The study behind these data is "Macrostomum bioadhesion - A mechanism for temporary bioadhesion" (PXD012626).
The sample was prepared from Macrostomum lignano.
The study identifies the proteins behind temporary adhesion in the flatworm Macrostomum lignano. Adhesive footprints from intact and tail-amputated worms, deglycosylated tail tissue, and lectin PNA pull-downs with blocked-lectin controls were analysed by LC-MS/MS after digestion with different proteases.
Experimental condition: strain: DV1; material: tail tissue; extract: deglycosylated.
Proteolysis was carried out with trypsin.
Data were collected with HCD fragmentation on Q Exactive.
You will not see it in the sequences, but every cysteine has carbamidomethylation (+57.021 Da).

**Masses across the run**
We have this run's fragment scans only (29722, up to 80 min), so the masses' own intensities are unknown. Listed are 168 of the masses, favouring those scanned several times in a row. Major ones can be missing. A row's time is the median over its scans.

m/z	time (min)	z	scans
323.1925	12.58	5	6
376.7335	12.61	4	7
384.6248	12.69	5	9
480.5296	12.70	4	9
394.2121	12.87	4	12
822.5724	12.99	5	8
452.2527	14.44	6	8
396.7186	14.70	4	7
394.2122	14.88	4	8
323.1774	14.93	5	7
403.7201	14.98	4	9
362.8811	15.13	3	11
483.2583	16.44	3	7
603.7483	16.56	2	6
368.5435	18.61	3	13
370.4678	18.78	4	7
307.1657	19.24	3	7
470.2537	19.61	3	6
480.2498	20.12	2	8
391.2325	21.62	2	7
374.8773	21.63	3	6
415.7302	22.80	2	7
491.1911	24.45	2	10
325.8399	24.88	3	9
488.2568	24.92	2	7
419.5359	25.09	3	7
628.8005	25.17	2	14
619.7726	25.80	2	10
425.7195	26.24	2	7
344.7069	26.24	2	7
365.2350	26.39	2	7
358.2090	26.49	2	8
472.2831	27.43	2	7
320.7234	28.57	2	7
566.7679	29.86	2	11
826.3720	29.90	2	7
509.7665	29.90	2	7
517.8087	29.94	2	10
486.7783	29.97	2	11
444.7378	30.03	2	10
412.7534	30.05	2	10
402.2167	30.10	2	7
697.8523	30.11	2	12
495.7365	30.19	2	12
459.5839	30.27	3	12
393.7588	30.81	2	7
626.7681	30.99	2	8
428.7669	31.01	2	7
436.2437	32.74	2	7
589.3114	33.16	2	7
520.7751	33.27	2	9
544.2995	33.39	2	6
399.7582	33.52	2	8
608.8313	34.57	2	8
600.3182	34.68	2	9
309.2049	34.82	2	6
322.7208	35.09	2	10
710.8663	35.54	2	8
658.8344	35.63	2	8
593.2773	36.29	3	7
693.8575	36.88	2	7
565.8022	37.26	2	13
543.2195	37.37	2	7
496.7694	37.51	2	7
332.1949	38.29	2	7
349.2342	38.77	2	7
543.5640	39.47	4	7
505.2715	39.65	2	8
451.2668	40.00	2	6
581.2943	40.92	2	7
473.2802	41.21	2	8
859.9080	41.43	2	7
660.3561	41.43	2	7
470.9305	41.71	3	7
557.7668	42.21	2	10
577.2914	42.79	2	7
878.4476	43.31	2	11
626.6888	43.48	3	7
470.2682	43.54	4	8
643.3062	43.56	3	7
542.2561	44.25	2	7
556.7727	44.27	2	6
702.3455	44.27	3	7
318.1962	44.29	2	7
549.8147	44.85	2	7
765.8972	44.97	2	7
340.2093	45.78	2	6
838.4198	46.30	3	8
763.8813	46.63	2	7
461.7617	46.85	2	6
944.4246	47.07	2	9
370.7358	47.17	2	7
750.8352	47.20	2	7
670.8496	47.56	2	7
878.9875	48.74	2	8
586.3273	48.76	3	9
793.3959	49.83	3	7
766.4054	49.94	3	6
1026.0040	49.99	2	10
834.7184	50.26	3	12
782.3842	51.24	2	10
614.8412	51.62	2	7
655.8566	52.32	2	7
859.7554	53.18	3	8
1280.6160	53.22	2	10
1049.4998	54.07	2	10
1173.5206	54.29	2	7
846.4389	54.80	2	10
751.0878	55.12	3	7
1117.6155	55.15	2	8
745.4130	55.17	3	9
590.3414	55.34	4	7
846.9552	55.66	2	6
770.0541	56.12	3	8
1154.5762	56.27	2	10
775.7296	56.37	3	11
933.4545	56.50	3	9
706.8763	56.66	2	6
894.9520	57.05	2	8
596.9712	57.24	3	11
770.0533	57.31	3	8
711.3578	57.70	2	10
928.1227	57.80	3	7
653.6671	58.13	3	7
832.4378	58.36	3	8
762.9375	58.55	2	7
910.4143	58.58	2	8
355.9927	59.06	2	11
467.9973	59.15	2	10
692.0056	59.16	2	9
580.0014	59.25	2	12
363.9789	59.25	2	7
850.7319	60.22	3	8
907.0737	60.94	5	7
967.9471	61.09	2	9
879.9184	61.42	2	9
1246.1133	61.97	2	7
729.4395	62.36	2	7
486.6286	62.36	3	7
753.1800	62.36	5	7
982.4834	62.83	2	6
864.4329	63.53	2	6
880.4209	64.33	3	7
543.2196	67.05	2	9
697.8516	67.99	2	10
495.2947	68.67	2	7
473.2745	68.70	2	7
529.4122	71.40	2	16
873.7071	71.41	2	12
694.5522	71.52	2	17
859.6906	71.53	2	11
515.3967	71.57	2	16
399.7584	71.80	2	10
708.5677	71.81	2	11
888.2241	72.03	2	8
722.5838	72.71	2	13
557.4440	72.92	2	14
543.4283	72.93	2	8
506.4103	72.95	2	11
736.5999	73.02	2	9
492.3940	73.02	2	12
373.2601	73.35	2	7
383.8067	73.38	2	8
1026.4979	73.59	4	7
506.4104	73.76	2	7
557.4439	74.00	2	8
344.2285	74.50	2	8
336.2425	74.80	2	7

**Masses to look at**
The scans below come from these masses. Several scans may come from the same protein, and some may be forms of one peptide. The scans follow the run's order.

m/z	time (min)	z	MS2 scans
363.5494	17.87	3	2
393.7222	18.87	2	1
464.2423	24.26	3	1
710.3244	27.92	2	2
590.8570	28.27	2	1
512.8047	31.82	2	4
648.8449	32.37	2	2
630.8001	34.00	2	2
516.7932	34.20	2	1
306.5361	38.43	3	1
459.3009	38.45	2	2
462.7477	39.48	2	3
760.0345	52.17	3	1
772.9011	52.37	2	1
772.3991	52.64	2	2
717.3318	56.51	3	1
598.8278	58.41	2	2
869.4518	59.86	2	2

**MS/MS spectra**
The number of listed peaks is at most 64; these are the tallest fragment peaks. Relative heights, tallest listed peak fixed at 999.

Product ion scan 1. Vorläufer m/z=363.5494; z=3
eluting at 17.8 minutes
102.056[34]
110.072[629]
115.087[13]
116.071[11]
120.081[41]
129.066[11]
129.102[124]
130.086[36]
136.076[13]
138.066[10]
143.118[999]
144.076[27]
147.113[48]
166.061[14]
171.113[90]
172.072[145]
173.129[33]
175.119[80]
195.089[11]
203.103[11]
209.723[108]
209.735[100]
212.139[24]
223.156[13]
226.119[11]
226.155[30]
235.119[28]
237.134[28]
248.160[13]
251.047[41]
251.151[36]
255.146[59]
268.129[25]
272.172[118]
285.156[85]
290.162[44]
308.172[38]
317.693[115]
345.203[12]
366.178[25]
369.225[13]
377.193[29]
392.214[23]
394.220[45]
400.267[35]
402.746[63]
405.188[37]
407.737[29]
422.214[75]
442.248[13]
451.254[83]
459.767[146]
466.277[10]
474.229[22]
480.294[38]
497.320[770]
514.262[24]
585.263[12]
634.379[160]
Shortlist: {"GINGLHPKPR": "very high"}
Source protein: Large ribosomal subunit protein uL30 (A0A1I8IDL0)
Fragment matches:
102.056[34] <none>
110.072[629] <Imm-H>
115.087[13] <none>
116.071[11] <none>
120.081[41] <none>
129.066[11] <none>
129.102[124] <none>
130.086[36] <none>
136.076[13] <none>
138.066[10] <none>
143.118[999] <a2>
144.076[27] <int(NG-CO)>
147.113[48] <none>
166.061[14] <none>
171.113[90] <b2>
172.072[145] <int(NG)>
173.129[33] <none>
175.119[80] <y1>
195.089[11] <none>
203.103[11] <none>
209.723[108] <none>
209.735[100] <none>
212.139[24] <none>
223.156[13] <int(LH-CO)>
226.119[11] <none>
226.155[30] <int(PK)>
235.119[28] <int(HP)>
237.134[28] <none>
248.160[13] <none>
251.047[41] <none>
251.151[36] <int(LH)>
255.146[59] <y2-NH3>
268.129[25] <b3-NH3>
272.172[118] <y2>
285.156[85] <b3>
290.162[44] <none>
308.172[38] <int(GLH)>
317.693[115] <y5++>
345.203[12] <none>
366.178[25] <none>
369.225[13] <none>
377.193[29] <none>
392.214[23] <none>
394.220[45] <none>
400.267[35] <y3>
402.746[63] <y7++>
405.188[37] <none>
407.737[29] <none>
422.214[75] <int(NGLH)>
442.248[13] <none>
451.254[83] <y8-NH3++>
459.767[146] <y8++>
466.277[10] <none>
474.229[22] <none>
480.294[38] <y4-NH3>
497.320[770] <y4>
514.262[24] <none>
585.263[12] <none>
634.379[160] <y5>

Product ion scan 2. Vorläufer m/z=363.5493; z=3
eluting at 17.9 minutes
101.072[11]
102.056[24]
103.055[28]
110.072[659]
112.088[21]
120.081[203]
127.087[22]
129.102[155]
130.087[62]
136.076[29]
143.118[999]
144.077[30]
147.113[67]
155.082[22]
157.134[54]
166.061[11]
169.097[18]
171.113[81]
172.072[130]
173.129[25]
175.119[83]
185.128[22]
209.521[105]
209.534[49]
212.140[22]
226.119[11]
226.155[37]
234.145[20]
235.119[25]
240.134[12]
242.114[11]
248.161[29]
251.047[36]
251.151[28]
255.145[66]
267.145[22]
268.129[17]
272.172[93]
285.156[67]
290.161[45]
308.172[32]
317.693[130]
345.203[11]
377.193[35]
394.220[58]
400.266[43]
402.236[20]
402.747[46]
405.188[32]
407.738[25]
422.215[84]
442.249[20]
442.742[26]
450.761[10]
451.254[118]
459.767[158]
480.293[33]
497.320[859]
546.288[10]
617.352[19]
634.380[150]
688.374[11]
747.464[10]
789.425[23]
The same precursor as scan 1 and at about the same time. Recurring here: that scan's y1, y2, y3, y4, y5, y5++, y7++ and y8++.
Shortlist: {"GINGLHPKPR": "very high"}
Source protein: Large ribosomal subunit protein uL30 (A0A1I8IDL0)
Fragment matches:
101.072[11] <none>
102.056[24] <none>
103.055[28] <none>
110.072[659] <Imm-H>
112.088[21] <Imm-R-NH3>
120.081[203] <none>
127.087[22] <none>
129.102[155] <none>
130.087[62] <none>
136.076[29] <none>
143.118[999] <a2>
144.077[30] <int(NG-CO)>
147.113[67] <none>
155.082[22] <none>
157.134[54] <none>
166.061[11] <none>
169.097[18] <none>
171.113[81] <b2>
172.072[130] <int(NG)>
173.129[25] <none>
175.119[83] <y1>
185.128[22] <none>
209.521[105] <none>
209.534[49] <none>
212.140[22] <none>
226.119[11] <none>
226.155[37] <int(PK)>
234.145[20] <none>
235.119[25] <int(HP)>
240.134[12] <none>
242.114[11] <none>
248.161[29] <none>
251.047[36] <none>
251.151[28] <int(LH)>
255.145[66] <y2-NH3>
267.145[22] <b3-H2O>
268.129[17] <b3-NH3>
272.172[93] <y2>
285.156[67] <b3>
290.161[45] <none>
308.172[32] <int(GLH)>
317.693[130] <y5++>
345.203[11] <none>
377.193[35] <none>
394.220[58] <none>
400.266[43] <y3>
402.236[20] <none>
402.747[46] <y7++>
405.188[32] <none>
407.738[25] <none>
422.215[84] <int(NGLH)>
442.249[20] <none>
442.742[26] <none>
450.761[10] <none>
451.254[118] <y8-NH3++>
459.767[158] <y8++>
480.293[33] <y4-NH3>
497.320[859] <y4>
546.288[10] <none>
617.352[19] <y5-NH3>
634.380[150] <y5>
688.374[11] <none>
747.464[10] <y6>
789.425[23] <none>

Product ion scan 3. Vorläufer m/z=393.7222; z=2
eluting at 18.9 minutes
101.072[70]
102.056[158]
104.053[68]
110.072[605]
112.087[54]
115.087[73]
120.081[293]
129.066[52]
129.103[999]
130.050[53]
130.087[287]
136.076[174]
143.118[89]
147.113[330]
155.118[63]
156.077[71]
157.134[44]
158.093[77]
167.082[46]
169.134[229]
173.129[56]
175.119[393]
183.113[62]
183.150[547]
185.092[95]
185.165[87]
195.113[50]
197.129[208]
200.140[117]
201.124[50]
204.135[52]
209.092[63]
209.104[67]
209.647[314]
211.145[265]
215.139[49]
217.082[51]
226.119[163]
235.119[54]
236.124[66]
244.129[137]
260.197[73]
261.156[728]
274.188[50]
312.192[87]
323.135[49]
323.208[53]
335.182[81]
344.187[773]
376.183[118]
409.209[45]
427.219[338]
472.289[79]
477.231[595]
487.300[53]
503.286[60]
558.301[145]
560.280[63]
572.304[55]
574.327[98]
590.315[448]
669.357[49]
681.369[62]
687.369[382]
Shortlist: {"VPLTDNK": "very high"}
Source protein: Large ribosomal subunit protein uL30 (A0A1I8IDL0)
Fragment matches:
101.072[70] <none>
102.056[158] <none>
104.053[68] <none>
110.072[605] <none>
112.087[54] <none>
115.087[73] <none>
120.081[293] <none>
129.066[52] <none>
129.103[999] <y1-H2O>
130.050[53] <none>
130.087[287] <y1-NH3>
136.076[174] <none>
143.118[89] <none>
147.113[330] <y1>
155.118[63] <none>
156.077[71] <none>
157.134[44] <none>
158.093[77] <none>
167.082[46] <none>
169.134[229] <a2>
173.129[56] <none>
175.119[393] <none>
183.113[62] <none>
183.150[547] <none>
185.092[95] <none>
185.165[87] <none>
195.113[50] <none>
197.129[208] <b2>
200.140[117] <none>
201.124[50] <none>
204.135[52] <none>
209.092[63] <none>
209.104[67] <none>
209.647[314] <none>
211.145[265] <none>
215.139[49] <none>
217.082[51] <none>
226.119[163] <none>
235.119[54] <none>
236.124[66] <none>
244.129[137] <y2-NH3>
260.197[73] <none>
261.156[728] <y2>
274.188[50] <none>
312.192[87] <int(PLT)>
323.135[49] <none>
323.208[53] <none>
335.182[81] <y6-H2O++>
344.187[773] <y6++>
376.183[118] <y3>
409.209[45] <none>
427.219[338] <int(PLTD)>
472.289[79] <none>
477.231[595] <y4>
487.300[53] <none>
503.286[60] <none>
558.301[145] <none>
560.280[63] <none>
572.304[55] <y5-H2O>
574.327[98] <none>
590.315[448] <y5>
669.357[49] <y6-H2O>
681.369[62] <none>
687.369[382] <y6>

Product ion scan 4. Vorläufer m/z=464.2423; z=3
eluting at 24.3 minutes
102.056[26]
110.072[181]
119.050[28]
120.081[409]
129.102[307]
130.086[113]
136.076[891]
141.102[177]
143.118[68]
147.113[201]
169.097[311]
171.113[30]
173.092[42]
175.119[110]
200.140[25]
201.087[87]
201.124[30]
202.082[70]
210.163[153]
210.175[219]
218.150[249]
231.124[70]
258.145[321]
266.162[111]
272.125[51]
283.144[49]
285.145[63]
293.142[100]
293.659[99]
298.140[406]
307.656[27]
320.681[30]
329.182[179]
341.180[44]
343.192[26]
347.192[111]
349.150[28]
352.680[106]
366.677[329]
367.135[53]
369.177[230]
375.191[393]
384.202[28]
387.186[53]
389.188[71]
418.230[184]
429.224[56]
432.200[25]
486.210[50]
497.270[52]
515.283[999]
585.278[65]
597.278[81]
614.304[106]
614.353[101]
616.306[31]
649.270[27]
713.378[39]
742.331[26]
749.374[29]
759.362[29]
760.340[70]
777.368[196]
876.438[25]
Shortlist: {"KHSNFYVPAEAK": "very high"}
Source protein: Large ribosomal subunit protein uL30 (A0A1I8IDL0)
Fragment matches:
102.056[26] <Imm-E>
110.072[181] <Imm-H>
119.050[28] <none>
120.081[409] <Imm-F>
129.102[307] <y1-H2O>
130.086[113] <y1-NH3>
136.076[891] <Imm-Y>
141.102[177] <int(PA-CO)>
143.118[68] <none>
147.113[201] <y1>
169.097[311] <int(PA)>
171.113[30] <none>
173.092[42] <int(AE-CO)>
175.119[110] <none>
200.140[25] <y2-H2O>
201.087[87] <int(AE)>
201.124[30] <y2-NH3>
202.082[70] <int(SN)>
210.163[153] <none>
210.175[219] <none>
218.150[249] <y2>
231.124[70] <none>
258.145[321] <y5++>
266.162[111] <b2>
272.125[51] <int(AEA)>
283.144[49] <none>
285.145[63] <none>
293.142[100] <none>
293.659[99] <none>
298.140[406] <int(PAE)>
307.656[27] <b5++>
320.681[30] <none>
329.182[179] <y3-H2O>
341.180[44] <none>
343.192[26] <none>
347.192[111] <y3>
349.150[28] <int(SNF)>
352.680[106] <none>
366.677[329] <none>
367.135[53] <none>
369.177[230] <int(PAEA)>
375.191[393] <none>
384.202[28] <none>
387.186[53] <none>
389.188[71] <b6++>
418.230[184] <y4>
429.224[56] <none>
432.200[25] <none>
486.210[50] <int(HSNF)>
497.270[52] <y5-H2O>
515.283[999] <y5>
585.278[65] <none>
597.278[81] <b5-NH3>
614.304[106] <b5>
614.353[101] <y6>
616.306[31] <none>
649.270[27] <none>
713.378[39] <none>
742.331[26] <none>
749.374[29] <a6>
759.362[29] <b6-H2O>
760.340[70] <b6-NH3>
777.368[196] <b6>
876.438[25] <b7>

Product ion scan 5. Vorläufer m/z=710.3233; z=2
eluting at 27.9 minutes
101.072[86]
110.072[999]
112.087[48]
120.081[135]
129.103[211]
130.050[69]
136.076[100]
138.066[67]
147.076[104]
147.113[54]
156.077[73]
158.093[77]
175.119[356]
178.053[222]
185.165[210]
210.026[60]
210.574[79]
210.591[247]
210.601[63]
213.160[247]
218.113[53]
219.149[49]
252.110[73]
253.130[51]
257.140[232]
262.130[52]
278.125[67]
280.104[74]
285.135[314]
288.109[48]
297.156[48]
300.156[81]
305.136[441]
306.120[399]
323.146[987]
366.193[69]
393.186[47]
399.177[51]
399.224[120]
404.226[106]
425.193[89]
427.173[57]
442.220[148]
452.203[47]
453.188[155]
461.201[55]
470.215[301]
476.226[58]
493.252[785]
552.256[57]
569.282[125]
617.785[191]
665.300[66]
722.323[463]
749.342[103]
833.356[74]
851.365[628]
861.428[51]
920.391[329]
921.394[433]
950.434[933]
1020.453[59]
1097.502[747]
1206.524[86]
Shortlist: {"ANHFVEGGDFGNR": "very high"}
Source protein: Large ribosomal subunit protein uL30 (A0A1I8IDL0)
Fragment matches:
101.072[86] <none>
110.072[999] <Imm-H>
112.087[48] <Imm-R-NH3>
120.081[135] <Imm-F>
129.103[211] <none>
130.050[69] <none>
136.076[100] <none>
138.066[67] <none>
147.076[104] <none>
147.113[54] <none>
156.077[73] <none>
158.093[77] <a2>
175.119[356] <y1>
178.053[222] <none>
185.165[210] <none>
210.026[60] <none>
210.574[79] <none>
210.591[247] <none>
210.601[63] <none>
213.160[247] <none>
218.113[53] <none>
219.149[49] <none>
252.110[73] <int(NH)>
253.130[51] <none>
257.140[232] <int(HF-CO)>
262.130[52] <none>
278.125[67] <none>
280.104[74] <none>
285.135[314] <int(HF)>
288.109[48] <none>
297.156[48] <none>
300.156[81] <none>
305.136[441] <b3-H2O>
306.120[399] <b3-NH3>
323.146[987] <b3>
366.193[69] <none>
393.186[47] <none>
399.177[51] <int(NHF)>
399.224[120] <none>
404.226[106] <none>
425.193[89] <none>
427.173[57] <none>
442.220[148] <a4>
452.203[47] <b4-H2O>
453.188[155] <b4-NH3>
461.201[55] <none>
470.215[301] <b4>
476.226[58] <y4-NH3>
493.252[785] <y4>
552.256[57] <b5-NH3>
569.282[125] <b5>
617.785[191] <y11++>
665.300[66] <y6>
722.323[463] <y7>
749.342[103] <none>
833.356[74] <y8-H2O>
851.365[628] <y8>
861.428[51] <none>
920.391[329] <none>
921.394[433] <none>
950.434[933] <y9>
1020.453[59] <none>
1097.502[747] <y10>
1206.524[86] <none>

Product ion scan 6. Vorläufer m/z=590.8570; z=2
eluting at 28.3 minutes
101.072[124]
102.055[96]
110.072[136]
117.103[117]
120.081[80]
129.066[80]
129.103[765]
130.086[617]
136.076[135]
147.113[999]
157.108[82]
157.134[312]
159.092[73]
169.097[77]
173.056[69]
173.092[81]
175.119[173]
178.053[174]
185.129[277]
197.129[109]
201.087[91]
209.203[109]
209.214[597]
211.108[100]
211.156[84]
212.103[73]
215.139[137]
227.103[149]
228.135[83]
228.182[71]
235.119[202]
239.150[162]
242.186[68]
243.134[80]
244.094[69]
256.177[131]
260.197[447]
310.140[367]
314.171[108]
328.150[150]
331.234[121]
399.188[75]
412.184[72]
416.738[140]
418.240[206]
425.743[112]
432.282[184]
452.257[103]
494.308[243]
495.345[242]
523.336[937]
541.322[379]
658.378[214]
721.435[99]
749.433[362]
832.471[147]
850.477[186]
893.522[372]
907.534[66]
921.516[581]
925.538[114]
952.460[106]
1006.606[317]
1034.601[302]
Shortlist: {"RVPAVPETALK": "very high"}
Source protein: Large ribosomal subunit protein uL30 (A0A1I8IDL0)
Fragment matches:
101.072[124] <none>
102.055[96] <Imm-E>
110.072[136] <none>
117.103[117] <none>
120.081[80] <none>
129.066[80] <none>
129.103[765] <y1-H2O>
130.086[617] <y1-NH3>
136.076[135] <none>
147.113[999] <y1>
157.108[82] <none>
157.134[312] <int(AL-CO)>
159.092[73] <none>
169.097[77] <int(PA)>
173.056[69] <none>
173.092[81] <int(TA)>
175.119[173] <none>
178.053[174] <none>
185.129[277] <int(AL)>
197.129[109] <int(VP)>
201.087[91] <none>
209.203[109] <none>
209.214[597] <none>
211.108[100] <none>
211.156[84] <none>
212.103[73] <none>
215.139[137] <none>
227.103[149] <int(PE)>
228.135[83] <none>
228.182[71] <a2>
235.119[202] <none>
239.150[162] <b2-NH3>
242.186[68] <y2-H2O>
243.134[80] <none>
244.094[69] <none>
256.177[131] <b2>
260.197[447] <y2>
310.140[367] <int(PET-H2O)>
314.171[108] <none>
328.150[150] <int(PET)>
331.234[121] <y3>
399.188[75] <int(PETA)>
412.184[72] <none>
416.738[140] <b8-H2O++>
418.240[206] <none>
425.743[112] <b8++>
432.282[184] <y4>
452.257[103] <b9-H2O++>
494.308[243] <none>
495.345[242] <a5>
523.336[937] <b5>
541.322[379] <none>
658.378[214] <y6>
721.435[99] <a7>
749.433[362] <b7>
832.471[147] <b8-H2O>
850.477[186] <b8>
893.522[372] <a9>
907.534[66] <y9-H2O>
921.516[581] <b9>
925.538[114] <y9>
952.460[106] <none>
1006.606[317] <a10>
1034.601[302] <b10>

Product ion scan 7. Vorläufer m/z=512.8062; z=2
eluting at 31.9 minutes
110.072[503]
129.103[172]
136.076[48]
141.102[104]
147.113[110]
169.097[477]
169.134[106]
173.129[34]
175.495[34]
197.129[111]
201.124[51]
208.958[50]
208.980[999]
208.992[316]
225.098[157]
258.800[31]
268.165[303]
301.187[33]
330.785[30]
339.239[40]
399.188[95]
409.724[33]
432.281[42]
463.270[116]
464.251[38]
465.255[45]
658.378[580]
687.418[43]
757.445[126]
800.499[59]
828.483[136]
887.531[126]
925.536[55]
Relative to scan 6, the neutral mass is about 156.10 Da lighter. Shared peaks include that scan's y1, y4, y6 and y9.
Shortlist: {"VPAVPETALK": "very high"}
Source protein: Large ribosomal subunit protein uL30 (A0A1I8IDL0)
Fragment matches:
110.072[503] <none>
129.103[172] <y1-H2O>
136.076[48] <none>
141.102[104] <none>
147.113[110] <y1>
169.097[477] <none>
169.134[106] <a2>
173.129[34] <none>
175.495[34] <none>
197.129[111] <b2>
201.124[51] <none>
208.958[50] <none>
208.980[999] <none>
208.992[316] <none>
225.098[157] <none>
258.800[31] <none>
268.165[303] <b3>
301.187[33] <none>
330.785[30] <none>
339.239[40] <none>
399.188[95] <int(PETA)>
409.724[33] <none>
432.281[42] <y4>
463.270[116] <y9++>
464.251[38] <none>
465.255[45] <none>
658.378[580] <y6>
687.418[43] <none>
757.445[126] <y7>
800.499[59] <none>
828.483[136] <y8>
887.531[126] <none>
925.536[55] <y9>

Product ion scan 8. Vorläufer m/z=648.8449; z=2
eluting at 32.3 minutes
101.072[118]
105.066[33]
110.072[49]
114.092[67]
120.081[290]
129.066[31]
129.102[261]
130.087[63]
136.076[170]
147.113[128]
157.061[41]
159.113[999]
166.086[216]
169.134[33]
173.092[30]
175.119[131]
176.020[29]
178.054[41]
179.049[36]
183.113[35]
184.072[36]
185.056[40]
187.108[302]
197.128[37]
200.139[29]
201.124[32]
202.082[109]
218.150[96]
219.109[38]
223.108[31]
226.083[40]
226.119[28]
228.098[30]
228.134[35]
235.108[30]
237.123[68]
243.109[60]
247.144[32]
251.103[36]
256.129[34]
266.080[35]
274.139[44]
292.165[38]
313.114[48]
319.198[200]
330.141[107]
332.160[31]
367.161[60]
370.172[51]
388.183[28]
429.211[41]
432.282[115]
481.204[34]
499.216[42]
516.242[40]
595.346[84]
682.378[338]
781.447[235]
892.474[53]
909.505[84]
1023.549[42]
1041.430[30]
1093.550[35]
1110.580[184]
Shortlist: {"SVSNQVSYLTAK": "very high"}
Source protein: VWFA domain-containing protein (A0A1I8JHM6)
Fragment matches:
101.072[118] <Imm-Q>
105.066[33] <none>
110.072[49] <none>
114.092[67] <none>
120.081[290] <none>
129.066[31] <none>
129.102[261] <y1-H2O>
130.087[63] <y1-NH3>
136.076[170] <Imm-Y>
147.113[128] <y1>
157.061[41] <none>
159.113[999] <a2>
166.086[216] <none>
169.134[33] <none>
173.092[30] <int(TA)>
175.119[131] <none>
176.020[29] <none>
178.054[41] <none>
179.049[36] <none>
183.113[35] <none>
184.072[36] <int(SN-H2O)>
185.056[40] <none>
187.108[302] <b2>
197.128[37] <none>
200.139[29] <y2-H2O>
201.124[32] <y2-NH3>
202.082[109] <int(SN)>
218.150[96] <y2>
219.109[38] <none>
223.108[31] <int(SY-CO)>
226.083[40] <none>
226.119[28] <none>
228.098[30] <none>
228.134[35] <int(QV)>
235.108[30] <none>
237.123[68] <none>
243.109[60] <int(NQ)>
247.144[32] <none>
251.103[36] <int(SY)>
256.129[34] <b3-H2O>
266.080[35] <none>
274.139[44] <b3>
292.165[38] <none>
313.114[48] <none>
319.198[200] <y3>
330.141[107] <int(SNQ)>
332.160[31] <none>
367.161[60] <none>
370.172[51] <b4-H2O>
388.183[28] <b4>
429.211[41] <int(VSNQ)>
432.282[115] <y4>
481.204[34] <none>
499.216[42] <b5-NH3>
516.242[40] <b5>
595.346[84] <y5>
682.378[338] <y6>
781.447[235] <y7>
892.474[53] <y8-NH3>
909.505[84] <y8>
1023.549[42] <y9>
1041.430[30] <none>
1093.550[35] <y10-NH3>
1110.580[184] <y10>

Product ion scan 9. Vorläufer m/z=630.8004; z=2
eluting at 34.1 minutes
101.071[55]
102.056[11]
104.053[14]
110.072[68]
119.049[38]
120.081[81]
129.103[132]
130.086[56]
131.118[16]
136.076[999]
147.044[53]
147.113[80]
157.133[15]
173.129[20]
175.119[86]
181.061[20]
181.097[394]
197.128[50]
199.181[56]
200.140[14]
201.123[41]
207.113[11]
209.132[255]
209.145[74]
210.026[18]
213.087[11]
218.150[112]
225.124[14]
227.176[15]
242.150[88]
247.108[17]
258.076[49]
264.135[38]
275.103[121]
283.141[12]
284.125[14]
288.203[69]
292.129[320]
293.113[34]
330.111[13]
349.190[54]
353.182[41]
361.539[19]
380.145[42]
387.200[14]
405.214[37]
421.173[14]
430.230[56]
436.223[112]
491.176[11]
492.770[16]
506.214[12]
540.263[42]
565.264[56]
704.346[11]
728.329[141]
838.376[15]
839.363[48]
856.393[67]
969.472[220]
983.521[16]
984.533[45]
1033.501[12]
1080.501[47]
Shortlist: {"YQLQYESMAK": "very high"}
Source protein: Large ribosomal subunit protein uL30 (A0A1I8IDL0)
Fragment matches:
101.071[55] <Imm-Q>
102.056[11] <Imm-E>
104.053[14] <Imm-M>
110.072[68] <none>
119.049[38] <none>
120.081[81] <none>
129.103[132] <y1-H2O>
130.086[56] <y1-NH3>
131.118[16] <none>
136.076[999] <Imm-Y>
147.044[53] <none>
147.113[80] <y1>
157.133[15] <none>
173.129[20] <none>
175.119[86] <none>
181.061[20] <none>
181.097[394] <none>
197.128[50] <none>
199.181[56] <none>
200.140[14] <y2-H2O>
201.123[41] <y2-NH3>
207.113[11] <none>
209.132[255] <none>
209.145[74] <none>
210.026[18] <none>
213.087[11] <none>
218.150[112] <y2>
225.124[14] <none>
227.176[15] <none>
242.150[88] <int(QL)>
247.108[17] <none>
258.076[49] <none>
264.135[38] <a2>
275.103[121] <b2-NH3>
283.141[12] <none>
284.125[14] <none>
288.203[69] <none>
292.129[320] <b2>
293.113[34] <int(YE)>
330.111[13] <none>
349.190[54] <y3>
353.182[41] <none>
361.539[19] <none>
380.145[42] <int(YES)>
387.200[14] <b3-H2O>
405.214[37] <b3>
421.173[14] <int(QYE)>
430.230[56] <none>
436.223[112] <y4>
491.176[11] <none>
492.770[16] <none>
506.214[12] <none>
540.263[42] <y9-H2O++>
565.264[56] <y5>
704.346[11] <none>
728.329[141] <y6>
838.376[15] <y7-H2O>
839.363[48] <y7-NH3>
856.393[67] <y7>
969.472[220] <y8>
983.521[16] <none>
984.533[45] <none>
1033.501[12] <none>
1080.501[47] <y9-NH3>

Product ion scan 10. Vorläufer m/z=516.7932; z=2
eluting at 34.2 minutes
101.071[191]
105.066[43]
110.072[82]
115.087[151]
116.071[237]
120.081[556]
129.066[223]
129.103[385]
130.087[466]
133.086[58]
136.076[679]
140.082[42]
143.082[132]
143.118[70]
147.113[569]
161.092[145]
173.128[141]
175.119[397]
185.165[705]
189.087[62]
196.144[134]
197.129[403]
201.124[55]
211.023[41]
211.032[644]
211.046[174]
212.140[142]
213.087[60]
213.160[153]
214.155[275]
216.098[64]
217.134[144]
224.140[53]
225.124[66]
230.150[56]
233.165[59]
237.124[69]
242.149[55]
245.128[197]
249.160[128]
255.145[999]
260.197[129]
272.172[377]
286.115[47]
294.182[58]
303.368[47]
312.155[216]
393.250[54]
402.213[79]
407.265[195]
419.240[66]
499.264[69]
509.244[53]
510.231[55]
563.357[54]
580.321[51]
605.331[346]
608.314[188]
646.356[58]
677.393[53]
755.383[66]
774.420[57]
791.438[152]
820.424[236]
Shortlist: {"QINNGVFLK": "high"}
Source protein: Large ribosomal subunit protein uL30 (A0A1I8IDL0)
Fragment matches:
101.071[191] <a1>
105.066[43] <none>
110.072[82] <none>
115.087[151] <none>
116.071[237] <none>
120.081[556] <Imm-F>
129.066[223] <none>
129.103[385] <y1-H2O>
130.087[466] <y1-NH3>
133.086[58] <none>
136.076[679] <none>
140.082[42] <none>
143.082[132] <none>
143.118[70] <none>
147.113[569] <y1>
161.092[145] <none>
173.128[141] <none>
175.119[397] <none>
185.165[705] <none>
189.087[62] <none>
196.144[134] <none>
197.129[403] <none>
201.124[55] <none>
211.023[41] <none>
211.032[644] <none>
211.046[174] <none>
212.140[142] <none>
213.087[60] <none>
213.160[153] <none>
214.155[275] <a2>
216.098[64] <none>
217.134[144] <none>
224.140[53] <b2-H2O>
225.124[66] <b2-NH3>
230.150[56] <none>
233.165[59] <none>
237.124[69] <none>
242.149[55] <b2>
245.128[197] <none>
249.160[128] <none>
255.145[999] <none>
260.197[129] <y2>
272.172[377] <none>
286.115[47] <int(NNG)>
294.182[58] <none>
303.368[47] <none>
312.155[216] <none>
393.250[54] <none>
402.213[79] <none>
407.265[195] <y3>
419.240[66] <none>
499.264[69] <none>
509.244[53] <b5-H2O>
510.231[55] <b5-NH3>
563.357[54] <y5>
580.321[51] <none>
605.331[346] <none>
608.314[188] <b6-H2O>
646.356[58] <none>
677.393[53] <y6>
755.383[66] <b7-H2O>
774.420[57] <y7-NH3>
791.438[152] <y7>
820.424[236] <none>

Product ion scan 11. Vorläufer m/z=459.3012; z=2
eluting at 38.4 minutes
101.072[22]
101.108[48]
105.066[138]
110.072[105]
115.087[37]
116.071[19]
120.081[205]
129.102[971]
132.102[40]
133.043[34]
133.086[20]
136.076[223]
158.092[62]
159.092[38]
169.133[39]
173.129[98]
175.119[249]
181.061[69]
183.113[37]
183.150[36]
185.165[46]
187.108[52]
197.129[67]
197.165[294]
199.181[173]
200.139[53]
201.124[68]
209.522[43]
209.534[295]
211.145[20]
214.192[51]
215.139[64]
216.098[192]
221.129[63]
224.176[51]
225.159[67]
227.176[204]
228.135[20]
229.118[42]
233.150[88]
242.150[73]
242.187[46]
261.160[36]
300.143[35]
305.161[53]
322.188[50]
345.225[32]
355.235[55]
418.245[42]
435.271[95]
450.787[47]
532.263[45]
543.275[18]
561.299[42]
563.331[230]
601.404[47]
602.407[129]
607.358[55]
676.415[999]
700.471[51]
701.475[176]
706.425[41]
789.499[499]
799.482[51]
Shortlist: {"KILQLFR": "very high"}
Source protein: Large ribosomal subunit protein uL30 (A0A1I8IDL0)
Fragment matches:
101.072[22] <Imm-Q>
101.108[48] <a1>
105.066[138] <none>
110.072[105] <none>
115.087[37] <none>
116.071[19] <none>
120.081[205] <Imm-F>
129.102[971] <none>
132.102[40] <none>
133.043[34] <none>
133.086[20] <none>
136.076[223] <none>
158.092[62] <y1-NH3>
159.092[38] <none>
169.133[39] <none>
173.129[98] <none>
175.119[249] <y1>
181.061[69] <none>
183.113[37] <none>
183.150[36] <none>
185.165[46] <none>
187.108[52] <none>
197.129[67] <none>
197.165[294] <none>
199.181[173] <none>
200.139[53] <none>
201.124[68] <none>
209.522[43] <none>
209.534[295] <none>
211.145[20] <none>
214.192[51] <a2>
215.139[64] <none>
216.098[192] <none>
221.129[63] <none>
224.176[51] <b2-H2O>
225.159[67] <b2-NH3>
227.176[204] <none>
228.135[20] <none>
229.118[42] <none>
233.150[88] <none>
242.150[73] <none>
242.187[46] <b2>
261.160[36] <none>
300.143[35] <none>
305.161[53] <y2-NH3>
322.188[50] <y2>
345.225[32] <none>
355.235[55] <int(ILQ)>
418.245[42] <y3-NH3>
435.271[95] <y3>
450.787[47] <prec-NH3++>
532.263[45] <none>
543.275[18] <none>
561.299[42] <none>
563.331[230] <y4>
601.404[47] <none>
602.407[129] <none>
607.358[55] <none>
676.415[999] <y5>
700.471[51] <none>
701.475[176] <none>
706.425[41] <none>
789.499[499] <y6>
799.482[51] <none>

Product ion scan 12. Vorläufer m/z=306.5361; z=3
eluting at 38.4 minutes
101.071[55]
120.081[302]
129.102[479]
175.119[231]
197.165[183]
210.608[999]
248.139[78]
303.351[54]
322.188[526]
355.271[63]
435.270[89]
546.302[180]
The same neutral mass as scan 11, in a different charge state and at about the same time. Recurring here: scan 11's y1, y2 and y3.
Shortlist: {"KILQLFR": "very high"}
Source protein: Large ribosomal subunit protein uL30 (A0A1I8IDL0)
Fragment matches:
101.071[55] <Imm-Q>
120.081[302] <Imm-F>
129.102[479] <none>
175.119[231] <y1>
197.165[183] <none>
210.608[999] <none>
248.139[78] <none>
303.351[54] <none>
322.188[526] <y2>
355.271[63] <b3>
435.270[89] <y3>
546.302[180] <y4-NH3>

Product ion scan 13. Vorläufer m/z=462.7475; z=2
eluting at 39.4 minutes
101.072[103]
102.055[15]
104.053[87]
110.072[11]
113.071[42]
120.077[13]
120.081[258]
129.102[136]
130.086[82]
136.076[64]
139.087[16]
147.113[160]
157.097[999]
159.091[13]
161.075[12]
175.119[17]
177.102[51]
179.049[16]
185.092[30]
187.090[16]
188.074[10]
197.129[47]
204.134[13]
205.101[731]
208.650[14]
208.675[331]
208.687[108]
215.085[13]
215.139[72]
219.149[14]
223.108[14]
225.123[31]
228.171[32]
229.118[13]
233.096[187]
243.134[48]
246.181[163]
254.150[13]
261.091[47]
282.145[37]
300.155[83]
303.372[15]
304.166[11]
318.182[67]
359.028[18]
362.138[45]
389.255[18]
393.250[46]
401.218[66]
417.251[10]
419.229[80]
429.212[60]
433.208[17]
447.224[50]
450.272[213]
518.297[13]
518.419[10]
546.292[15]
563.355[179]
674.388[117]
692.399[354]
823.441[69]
Shortlist: {"TMEIGFVK": "very high"}
Source protein: VWFA domain-containing protein (A0A1I8JHM6)
Fragment matches:
101.072[103] <none>
102.055[15] <Imm-E>
104.053[87] <Imm-M>
110.072[11] <none>
113.071[42] <none>
120.077[13] <none>
120.081[258] <Imm-F>
129.102[136] <y1-H2O>
130.086[82] <y1-NH3>
136.076[64] <none>
139.087[16] <none>
147.113[160] <y1>
157.097[999] <none>
159.091[13] <none>
161.075[12] <none>
175.119[17] <none>
177.102[51] <none>
179.049[16] <none>
185.092[30] <none>
187.090[16] <none>
188.074[10] <none>
197.129[47] <none>
204.134[13] <none>
205.101[731] <a2>
208.650[14] <none>
208.675[331] <none>
208.687[108] <none>
215.085[13] <b2-H2O>
215.139[72] <int(EI-CO)>
219.149[14] <none>
223.108[14] <none>
225.123[31] <int(EI-H2O)>
228.171[32] <y2-H2O>
229.118[13] <none>
233.096[187] <b2>
243.134[48] <int(EI)>
246.181[163] <y2>
254.150[13] <none>
261.091[47] <int(ME)>
282.145[37] <int(EIG-H2O)>
300.155[83] <int(EIG)>
303.372[15] <none>
304.166[11] <int(GFV)>
318.182[67] <int(IGF)>
359.028[18] <none>
362.138[45] <b3>
389.255[18] <none>
393.250[46] <y3>
401.218[66] <none>
417.251[10] <int(IGFV)>
419.229[80] <none>
429.212[60] <none>
433.208[17] <none>
447.224[50] <int(EIGF)>
450.272[213] <y4>
518.297[13] <none>
518.419[10] <none>
546.292[15] <none>
563.355[179] <y5>
674.388[117] <y6-H2O>
692.399[354] <y6>
823.441[69] <y7>

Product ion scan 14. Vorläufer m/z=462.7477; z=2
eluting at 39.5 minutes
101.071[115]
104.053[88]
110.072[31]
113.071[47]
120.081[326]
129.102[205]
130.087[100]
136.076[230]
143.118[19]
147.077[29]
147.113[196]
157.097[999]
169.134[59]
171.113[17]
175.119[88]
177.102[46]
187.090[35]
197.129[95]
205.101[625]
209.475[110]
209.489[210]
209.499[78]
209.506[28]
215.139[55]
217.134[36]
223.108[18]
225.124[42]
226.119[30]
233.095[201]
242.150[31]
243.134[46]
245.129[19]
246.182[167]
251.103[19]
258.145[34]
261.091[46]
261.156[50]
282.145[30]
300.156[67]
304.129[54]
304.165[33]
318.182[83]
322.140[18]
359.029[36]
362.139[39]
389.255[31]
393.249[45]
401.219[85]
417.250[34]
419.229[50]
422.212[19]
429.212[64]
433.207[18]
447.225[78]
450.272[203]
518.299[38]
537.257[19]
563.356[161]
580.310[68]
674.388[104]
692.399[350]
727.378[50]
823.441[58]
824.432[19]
The same precursor as scan 13 and at about the same time. The peaks in common include scan 13's b3, y1, y2, y3, y4, y5, y6 and y7.
Shortlist: {"TMEIGFVK": "very high"}
Source protein: VWFA domain-containing protein (A0A1I8JHM6)
Fragment matches:
101.071[115] <none>
104.053[88] <Imm-M>
110.072[31] <none>
113.071[47] <none>
120.081[326] <Imm-F>
129.102[205] <y1-H2O>
130.087[100] <y1-NH3>
136.076[230] <none>
143.118[19] <int(IG-CO)>
147.077[29] <none>
147.113[196] <y1>
157.097[999] <none>
169.134[59] <none>
171.113[17] <int(IG)>
175.119[88] <none>
177.102[46] <none>
187.090[35] <none>
197.129[95] <none>
205.101[625] <a2>
209.475[110] <none>
209.489[210] <none>
209.499[78] <none>
209.506[28] <none>
215.139[55] <int(EI-CO)>
217.134[36] <none>
223.108[18] <none>
225.124[42] <int(EI-H2O)>
226.119[30] <none>
233.095[201] <b2>
242.150[31] <none>
243.134[46] <int(EI)>
245.129[19] <none>
246.182[167] <y2>
251.103[19] <none>
258.145[34] <none>
261.091[46] <int(ME)>
261.156[50] <none>
282.145[30] <int(EIG-H2O)>
300.156[67] <int(EIG)>
304.129[54] <none>
304.165[33] <int(GFV)>
318.182[83] <int(IGF)>
322.140[18] <none>
359.029[36] <none>
362.139[39] <b3>
389.255[31] <none>
393.249[45] <y3>
401.219[85] <none>
417.250[34] <int(IGFV)>
419.229[50] <none>
422.212[19] <none>
429.212[64] <none>
433.207[18] <none>
447.225[78] <int(EIGF)>
450.272[203] <y4>
518.299[38] <none>
537.257[19] <none>
563.356[161] <y5>
580.310[68] <none>
674.388[104] <y6-H2O>
692.399[350] <y6>
727.378[50] <none>
823.441[58] <y7>
824.432[19] <none>

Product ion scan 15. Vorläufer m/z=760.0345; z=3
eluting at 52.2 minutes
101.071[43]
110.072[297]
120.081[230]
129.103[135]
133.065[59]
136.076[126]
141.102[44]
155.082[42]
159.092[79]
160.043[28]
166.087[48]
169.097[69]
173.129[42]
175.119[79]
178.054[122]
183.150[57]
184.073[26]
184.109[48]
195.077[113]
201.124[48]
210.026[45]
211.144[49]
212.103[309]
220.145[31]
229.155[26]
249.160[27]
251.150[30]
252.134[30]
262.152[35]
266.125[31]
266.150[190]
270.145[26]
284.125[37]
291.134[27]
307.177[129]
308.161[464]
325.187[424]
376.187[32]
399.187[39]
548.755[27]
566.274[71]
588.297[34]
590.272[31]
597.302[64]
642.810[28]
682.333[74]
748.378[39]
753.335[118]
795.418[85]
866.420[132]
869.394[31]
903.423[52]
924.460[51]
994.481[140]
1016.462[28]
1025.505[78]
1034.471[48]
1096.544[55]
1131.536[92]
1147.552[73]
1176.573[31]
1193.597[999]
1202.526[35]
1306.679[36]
Shortlist: {"KGVTCIEDMIHQIYTCGPR": "high"}
Source protein: Large ribosomal subunit protein uL30 (A0A1I8IDL0)
Fragment matches:
101.071[43] <Imm-Q>
110.072[297] <Imm-H>
120.081[230] <none>
129.103[135] <none>
133.065[59] <none>
136.076[126] <Imm-Y>
141.102[44] <none>
155.082[42] <none>
159.092[79] <none>
160.043[28] <none>
166.087[48] <none>
169.097[69] <b2-NH3>
173.129[42] <none>
175.119[79] <y1>
178.054[122] <none>
183.150[57] <none>
184.073[26] <none>
184.109[48] <none>
195.077[113] <none>
201.124[48] <none>
210.026[45] <none>
211.144[49] <none>
212.103[309] <none>
220.145[31] <none>
229.155[26] <none>
249.160[27] <none>
251.150[30] <none>
252.134[30] <none>
262.152[35] <none>
266.125[31] <none>
266.150[190] <none>
270.145[26] <none>
284.125[37] <none>
291.134[27] <none>
307.177[129] <none>
308.161[464] <none>
325.187[424] <none>
376.187[32] <none>
399.187[39] <none>
548.755[27] <none>
566.274[71] <y9++>
588.297[34] <none>
590.272[31] <y5>
597.302[64] <none>
642.810[28] <b11++>
682.333[74] <none>
748.378[39] <none>
753.335[118] <y6>
795.418[85] <none>
866.420[132] <y7>
869.394[31] <none>
903.423[52] <b8>
924.460[51] <none>
994.481[140] <y8>
1016.462[28] <b9-H2O>
1025.505[78] <none>
1034.471[48] <b9>
1096.544[55] <none>
1131.536[92] <y9>
1147.552[73] <b10>
1176.573[31] <none>
1193.597[999] <none>
1202.526[35] <none>
1306.679[36] <none>

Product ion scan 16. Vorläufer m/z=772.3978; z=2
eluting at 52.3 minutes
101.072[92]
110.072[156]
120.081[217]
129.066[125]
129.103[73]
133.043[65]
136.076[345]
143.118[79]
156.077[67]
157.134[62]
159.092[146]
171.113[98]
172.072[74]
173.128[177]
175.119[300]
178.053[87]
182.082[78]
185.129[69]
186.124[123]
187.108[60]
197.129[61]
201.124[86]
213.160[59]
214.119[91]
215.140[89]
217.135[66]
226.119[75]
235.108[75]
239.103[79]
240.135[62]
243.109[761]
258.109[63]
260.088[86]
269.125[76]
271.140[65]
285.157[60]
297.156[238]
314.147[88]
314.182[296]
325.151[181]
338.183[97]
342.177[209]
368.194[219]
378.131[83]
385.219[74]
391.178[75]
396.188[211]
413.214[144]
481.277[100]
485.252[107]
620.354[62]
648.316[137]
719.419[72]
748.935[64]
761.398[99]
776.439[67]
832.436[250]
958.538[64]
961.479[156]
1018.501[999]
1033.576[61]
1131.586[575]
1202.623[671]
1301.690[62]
Shortlist: {"AGNVALGEALYFYR": "very high"}
Source protein: VWFA domain-containing protein (A0A1I8JHM6)
Fragment matches:
101.072[92] <a2>
110.072[156] <none>
120.081[217] <Imm-F>
129.066[125] <b2>
129.103[73] <none>
133.043[65] <none>
136.076[345] <Imm-Y>
143.118[79] <int(VA-CO)>
156.077[67] <none>
157.134[62] <int(AL-CO)>
159.092[146] <none>
171.113[98] <int(VA)>
172.072[74] <int(GN)>
173.128[177] <none>
175.119[300] <y1>
178.053[87] <none>
182.082[78] <none>
185.129[69] <int(AL)>
186.124[123] <int(NV-CO)>
187.108[60] <none>
197.129[61] <none>
201.124[86] <none>
213.160[59] <none>
214.119[91] <int(NV)>
215.140[89] <none>
217.135[66] <none>
226.119[75] <none>
235.108[75] <none>
239.103[79] <none>
240.135[62] <none>
243.109[761] <b3>
258.109[63] <int(GEA)>
260.088[86] <none>
269.125[76] <none>
271.140[65] <int(GNV)>
285.157[60] <int(NVA)>
297.156[238] <none>
314.147[88] <none>
314.182[296] <a4>
325.151[181] <b4-NH3>
338.183[97] <y2>
342.177[209] <b4>
368.194[219] <none>
378.131[83] <none>
385.219[74] <a5>
391.178[75] <none>
396.188[211] <b5-NH3>
413.214[144] <b5>
481.277[100] <none>
485.252[107] <y3>
620.354[62] <none>
648.316[137] <y4>
719.419[72] <none>
748.935[64] <none>
761.398[99] <y5>
776.439[67] <none>
832.436[250] <y6>
958.538[64] <none>
961.479[156] <y7>
1018.501[999] <y8>
1033.576[61] <none>
1131.586[575] <y9>
1202.623[671] <y10>
1301.690[62] <y11>

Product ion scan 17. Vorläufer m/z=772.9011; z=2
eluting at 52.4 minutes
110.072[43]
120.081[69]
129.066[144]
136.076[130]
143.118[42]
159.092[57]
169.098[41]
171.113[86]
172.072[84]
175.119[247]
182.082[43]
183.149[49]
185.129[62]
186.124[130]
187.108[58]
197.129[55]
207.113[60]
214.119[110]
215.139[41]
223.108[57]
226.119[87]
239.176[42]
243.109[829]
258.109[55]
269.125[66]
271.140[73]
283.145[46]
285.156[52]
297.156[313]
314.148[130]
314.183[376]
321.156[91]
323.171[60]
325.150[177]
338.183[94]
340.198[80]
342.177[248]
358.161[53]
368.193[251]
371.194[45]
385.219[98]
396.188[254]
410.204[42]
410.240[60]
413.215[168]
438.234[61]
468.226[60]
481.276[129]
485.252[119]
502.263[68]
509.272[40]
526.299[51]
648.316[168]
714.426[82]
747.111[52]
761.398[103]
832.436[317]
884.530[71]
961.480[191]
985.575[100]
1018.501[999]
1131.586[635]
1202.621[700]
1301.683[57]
Shortlist: {"AGNVALGEALYFYR via the M+1 peak": "very high"}
Source protein: VWFA domain-containing protein (A0A1I8JHM6)
Fragment matches:
110.072[43] <none>
120.081[69] <Imm-F>
129.066[144] <b2>
136.076[130] <Imm-Y>
143.118[42] <int(VA-CO)>
159.092[57] <none>
169.098[41] <none>
171.113[86] <int(VA)>
172.072[84] <int(GN)>
175.119[247] <y1>
182.082[43] <none>
183.149[49] <none>
185.129[62] <int(AL)>
186.124[130] <int(NV-CO)>
187.108[58] <none>
197.129[55] <none>
207.113[60] <none>
214.119[110] <int(NV)>
215.139[41] <none>
223.108[57] <none>
226.119[87] <none>
239.176[42] <none>
243.109[829] <b3>
258.109[55] <int(GEA)>
269.125[66] <none>
271.140[73] <int(GNV)>
283.145[46] <none>
285.156[52] <int(NVA)>
297.156[313] <none>
314.148[130] <none>
314.183[376] <a4>
321.156[91] <y2-NH3>
323.171[60] <none>
325.150[177] <b4-NH3>
338.183[94] <y2>
340.198[80] <none>
342.177[248] <b4>
358.161[53] <none>
368.193[251] <none>
371.194[45] <int(ALGE)>
385.219[98] <a5>
396.188[254] <b5-NH3>
410.204[42] <none>
410.240[60] <none>
413.215[168] <b5>
438.234[61] <none>
468.226[60] <y3-NH3>
481.276[129] <none>
485.252[119] <y3>
502.263[68] <none>
509.272[40] <b6-NH3>
526.299[51] <b6>
648.316[168] <y4>
714.426[82] <none>
747.111[52] <none>
761.398[103] <y5>
832.436[317] <y6>
884.530[71] <none>
961.480[191] <y7>
985.575[100] <none>
1018.501[999] <y8>
1131.586[635] <y9>
1202.621[700] <y10>
1301.683[57] <y11>

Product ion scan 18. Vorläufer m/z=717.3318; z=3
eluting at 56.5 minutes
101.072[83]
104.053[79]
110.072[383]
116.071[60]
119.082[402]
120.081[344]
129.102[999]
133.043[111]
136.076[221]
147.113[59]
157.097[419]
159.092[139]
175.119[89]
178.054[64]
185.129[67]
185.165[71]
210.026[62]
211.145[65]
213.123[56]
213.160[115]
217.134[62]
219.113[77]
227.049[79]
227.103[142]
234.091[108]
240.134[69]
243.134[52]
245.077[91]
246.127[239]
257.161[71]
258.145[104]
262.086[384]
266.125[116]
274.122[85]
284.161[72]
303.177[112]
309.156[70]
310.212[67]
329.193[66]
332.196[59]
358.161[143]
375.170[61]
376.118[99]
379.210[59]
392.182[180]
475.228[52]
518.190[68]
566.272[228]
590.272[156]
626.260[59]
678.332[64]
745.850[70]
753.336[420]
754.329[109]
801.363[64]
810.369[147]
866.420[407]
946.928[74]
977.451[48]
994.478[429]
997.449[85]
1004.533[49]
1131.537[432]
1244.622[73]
Relative to scan 15, this peptide measures about 128.11 Da lighter. Shared peaks include scan 15's y1, y5, y6, y7, y8, y9 and y9++.
Shortlist: {"GVTCIEDMIHQIYTCGPR": "very high"}
Source protein: Large ribosomal subunit protein uL30 (A0A1I8IDL0)
Fragment matches:
101.072[83] <Imm-Q>
104.053[79] <Imm-M>
110.072[383] <Imm-H>
116.071[60] <none>
119.082[402] <none>
120.081[344] <none>
129.102[999] <a2>
133.043[111] <Imm-C(cam)>
136.076[221] <Imm-Y>
147.113[59] <none>
157.097[419] <b2>
159.092[139] <none>
175.119[89] <y1>
178.054[64] <none>
185.129[67] <none>
185.165[71] <none>
210.026[62] <none>
211.145[65] <none>
213.123[56] <none>
213.160[115] <none>
217.134[62] <none>
219.113[77] <none>
227.049[79] <none>
227.103[142] <none>
234.091[108] <int(TC-CO)>
240.134[69] <b3-H2O>
243.134[52] <int(IE)>
245.077[91] <int(ED)>
246.127[239] <int(CI-CO)>
257.161[71] <none>
258.145[104] <b3>
262.086[384] <int(TC)>
266.125[116] <int(HQ)>
274.122[85] <int(CI)>
284.161[72] <none>
303.177[112] <none>
309.156[70] <none>
310.212[67] <none>
329.193[66] <y3>
332.196[59] <none>
358.161[143] <int(IED)>
375.170[61] <int(TCI)>
376.118[99] <int(EDM)>
379.210[59] <int(IHQ)>
392.182[180] <none>
475.228[52] <none>
518.190[68] <int(CIED)>
566.272[228] <y9++>
590.272[156] <y5>
626.260[59] <none>
678.332[64] <none>
745.850[70] <y12++>
753.336[420] <y6>
754.329[109] <none>
801.363[64] <y13-H2O++>
810.369[147] <y13++>
866.420[407] <y7>
946.928[74] <y15++>
977.451[48] <y8-NH3>
994.478[429] <y8>
997.449[85] <y16++>
1004.533[49] <none>
1131.537[432] <y9>
1244.622[73] <y10>

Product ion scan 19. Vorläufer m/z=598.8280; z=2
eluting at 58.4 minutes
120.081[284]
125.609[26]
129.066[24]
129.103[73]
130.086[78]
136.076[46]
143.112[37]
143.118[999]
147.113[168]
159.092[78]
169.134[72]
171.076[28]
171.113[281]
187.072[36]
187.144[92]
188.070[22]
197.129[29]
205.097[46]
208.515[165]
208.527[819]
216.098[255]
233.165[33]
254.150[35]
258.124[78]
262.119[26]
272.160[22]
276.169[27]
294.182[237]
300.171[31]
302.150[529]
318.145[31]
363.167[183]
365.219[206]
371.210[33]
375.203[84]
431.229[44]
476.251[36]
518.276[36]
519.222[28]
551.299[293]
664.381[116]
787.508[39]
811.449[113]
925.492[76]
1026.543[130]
Shortlist: {"AVTNFLWAFK": "very high"}
Source protein: Large ribosomal subunit protein uL30 (A0A1I8IDL0)
Fragment matches:
120.081[284] <Imm-F>
125.609[26] <none>
129.066[24] <none>
129.103[73] <y1-H2O>
130.086[78] <y1-NH3>
136.076[46] <none>
143.112[37] <none>
143.118[999] <a2>
147.113[168] <y1>
159.092[78] <Imm-W>
169.134[72] <none>
171.076[28] <none>
171.113[281] <b2>
187.072[36] <none>
187.144[92] <none>
188.070[22] <none>
197.129[29] <none>
205.097[46] <none>
208.515[165] <none>
208.527[819] <none>
216.098[255] <int(TN)>
233.165[33] <none>
254.150[35] <b3-H2O>
258.124[78] <int(WA)>
262.119[26] <int(NF)>
272.160[22] <b3>
276.169[27] <y2-H2O>
294.182[237] <y2>
300.171[31] <int(LW)>
302.150[529] <none>
318.145[31] <none>
363.167[183] <int(TNF)>
365.219[206] <y3>
371.210[33] <int(LWA)>
375.203[84] <int(NFL)>
431.229[44] <none>
476.251[36] <int(TNFL)>
518.276[36] <int(FLWA)>
519.222[28] <none>
551.299[293] <y4>
664.381[116] <y5>
787.508[39] <none>
811.449[113] <y6>
925.492[76] <y7>
1026.543[130] <y8>

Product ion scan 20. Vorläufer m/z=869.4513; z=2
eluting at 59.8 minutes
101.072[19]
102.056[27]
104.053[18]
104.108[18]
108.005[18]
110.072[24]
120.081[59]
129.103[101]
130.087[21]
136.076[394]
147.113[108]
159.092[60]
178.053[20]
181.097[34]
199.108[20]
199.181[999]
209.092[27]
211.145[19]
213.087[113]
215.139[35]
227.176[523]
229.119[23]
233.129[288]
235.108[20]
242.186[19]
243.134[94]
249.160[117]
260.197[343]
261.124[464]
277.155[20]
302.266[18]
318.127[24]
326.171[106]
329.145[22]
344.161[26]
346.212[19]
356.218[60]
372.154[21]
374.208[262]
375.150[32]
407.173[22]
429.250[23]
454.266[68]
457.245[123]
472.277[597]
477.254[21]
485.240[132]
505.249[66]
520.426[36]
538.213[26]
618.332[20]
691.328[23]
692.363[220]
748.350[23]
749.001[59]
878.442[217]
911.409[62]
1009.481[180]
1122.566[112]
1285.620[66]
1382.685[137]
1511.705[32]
Shortlist: {"IIEPYIMWGYPDLK": "very high"}
Source protein: Large ribosomal subunit protein uL30 (A0A1I8IDL0)
Fragment matches:
101.072[19] <none>
102.056[27] <Imm-E>
104.053[18] <Imm-M>
104.108[18] <none>
108.005[18] <none>
110.072[24] <none>
120.081[59] <none>
129.103[101] <y1-H2O>
130.087[21] <y1-NH3>
136.076[394] <Imm-Y>
147.113[108] <y1>
159.092[60] <Imm-W>
178.053[20] <none>
181.097[34] <none>
199.108[20] <none>
199.181[999] <a2>
209.092[27] <none>
211.145[19] <none>
213.087[113] <int(PD)>
215.139[35] <int(IE-CO)>
227.176[523] <b2>
229.119[23] <int(DL)>
233.129[288] <int(PY-CO)>
235.108[20] <none>
242.186[19] <y2-H2O>
243.134[94] <int(IE)>
249.160[117] <int(YI-CO)>
260.197[343] <y2>
261.124[464] <int(PY)>
277.155[20] <int(YI)>
302.266[18] <none>
318.127[24] <int(MW)>
326.171[106] <int(PDL)>
329.145[22] <none>
344.161[26] <none>
346.212[19] <none>
356.218[60] <b3>
372.154[21] <none>
374.208[262] <int(PYI)>
375.150[32] <int(MWG)>
407.173[22] <int(WGY)>
429.250[23] <none>
454.266[68] <y4-H2O>
457.245[123] <none>
472.277[597] <y4>
477.254[21] <none>
485.240[132] <none>
505.249[66] <y8++>
520.426[36] <none>
538.213[26] <int(MWGY)>
618.332[20] <none>
691.328[23] <int(PYIMW)>
692.363[220] <y6>
748.350[23] <int(PYIMWG)>
749.001[59] <none>
878.442[217] <y7>
911.409[62] <none>
1009.481[180] <y8>
1122.566[112] <y9>
1285.620[66] <y10>
1382.685[137] <y11>
1511.705[32] <none>

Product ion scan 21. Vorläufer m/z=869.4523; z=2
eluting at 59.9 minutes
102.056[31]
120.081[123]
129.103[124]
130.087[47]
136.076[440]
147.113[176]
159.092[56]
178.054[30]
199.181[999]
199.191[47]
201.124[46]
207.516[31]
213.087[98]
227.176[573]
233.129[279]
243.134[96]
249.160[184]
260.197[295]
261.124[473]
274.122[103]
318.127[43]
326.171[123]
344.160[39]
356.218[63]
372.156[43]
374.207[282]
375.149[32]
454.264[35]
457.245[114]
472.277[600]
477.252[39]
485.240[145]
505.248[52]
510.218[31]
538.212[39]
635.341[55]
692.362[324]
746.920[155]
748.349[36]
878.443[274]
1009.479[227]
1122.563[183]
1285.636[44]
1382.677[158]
Same precursor as scan 20 and at about the same time. Shared peaks include scan 20's y4, y6, y7, y8, y8++, y9, y10 and y11.
Shortlist: {"IIEPYIMWGYPDLK": "very high"}
Source protein: Large ribosomal subunit protein uL30 (A0A1I8IDL0)
Fragment matches:
102.056[31] <Imm-E>
120.081[123] <none>
129.103[124] <y1-H2O>
130.087[47] <y1-NH3>
136.076[440] <Imm-Y>
147.113[176] <y1>
159.092[56] <Imm-W>
178.054[30] <none>
199.181[999] <a2>
199.191[47] <none>
201.124[46] <none>
207.516[31] <none>
213.087[98] <int(PD)>
227.176[573] <b2>
233.129[279] <int(PY-CO)>
243.134[96] <int(IE)>
249.160[184] <none>
260.197[295] <y2>
261.124[473] <int(PY)>
274.122[103] <none>
318.127[43] <int(MW)>
326.171[123] <int(PDL)>
344.160[39] <none>
356.218[63] <b3>
372.156[43] <none>
374.207[282] <int(PYI)>
375.149[32] <int(MWG)>
454.264[35] <y4-H2O>
457.245[114] <none>
472.277[600] <y4>
477.252[39] <none>
485.240[145] <none>
505.248[52] <y8++>
510.218[31] <none>
538.212[39] <int(MWGY)>
635.341[55] <y5>
692.362[324] <y6>
746.920[155] <none>
748.349[36] <int(PYIMWG)>
878.443[274] <y7>
1009.479[227] <y8>
1122.563[183] <y9>
1285.636[44] <y10>
1382.677[158] <y11>

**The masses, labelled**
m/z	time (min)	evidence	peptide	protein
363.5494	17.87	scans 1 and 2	GINGLHPKPR	Large ribosomal subunit protein uL30 (A0A1I8IDL0)
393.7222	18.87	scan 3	VPLTDNK	Large ribosomal subunit protein uL30 (A0A1I8IDL0)
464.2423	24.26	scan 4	KHSNFYVPAEAK	Large ribosomal subunit protein uL30 (A0A1I8IDL0)
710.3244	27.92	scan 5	ANHFVEGGDFGNR	Large ribosomal subunit protein uL30 (A0A1I8IDL0)
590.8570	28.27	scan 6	RVPAVPETALK	Large ribosomal subunit protein uL30 (A0A1I8IDL0)
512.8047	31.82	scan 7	VPAVPETALK	Large ribosomal subunit protein uL30 (A0A1I8IDL0)
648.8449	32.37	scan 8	SVSNQVSYLTAK	VWFA domain-containing protein (A0A1I8JHM6)
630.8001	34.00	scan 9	YQLQYESMAK	Large ribosomal subunit protein uL30 (A0A1I8IDL0)
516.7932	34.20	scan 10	QINNGVFLK	Large ribosomal subunit protein uL30 (A0A1I8IDL0)
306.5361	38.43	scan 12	KILQLFR	Large ribosomal subunit protein uL30 (A0A1I8IDL0)
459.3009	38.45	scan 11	KILQLFR	Large ribosomal subunit protein uL30 (A0A1I8IDL0)
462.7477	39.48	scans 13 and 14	TMEIGFVK	VWFA domain-containing protein (A0A1I8JHM6)
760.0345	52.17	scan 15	KGVTCIEDMIHQIYTCGPR	Large ribosomal subunit protein uL30 (A0A1I8IDL0)
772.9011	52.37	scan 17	AGNVALGEALYFYR via the M+1 peak	VWFA domain-containing protein (A0A1I8JHM6)
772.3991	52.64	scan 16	AGNVALGEALYFYR	VWFA domain-containing protein (A0A1I8JHM6)
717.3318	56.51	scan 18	GVTCIEDMIHQIYTCGPR	Large ribosomal subunit protein uL30 (A0A1I8IDL0)
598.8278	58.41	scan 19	AVTNFLWAFK	Large ribosomal subunit protein uL30 (A0A1I8IDL0)
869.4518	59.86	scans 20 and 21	IIEPYIMWGYPDLK	Large ribosomal subunit protein uL30 (A0A1I8IDL0)

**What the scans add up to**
- Scans 1, 2, 3, 4, 5, 6, 7, 9, 10, 11, 12, 15, 18, 19, 20 and 21: 13 peptides of Large ribosomal subunit protein uL30 (A0A1I8IDL0). These scans cover residues 104-114, 151-160, 171-182, 191-207, 210-218, 229-242, 261-267, 276-294, 297-306 and 318-330 of its 775 residues.
- Scans 8, 13, 14, 16 and 17: 3 peptides of VWFA domain-containing protein (A0A1I8JHM6). These scans cover residues 221-234, 262-273 and 352-359 of its 2693 residues.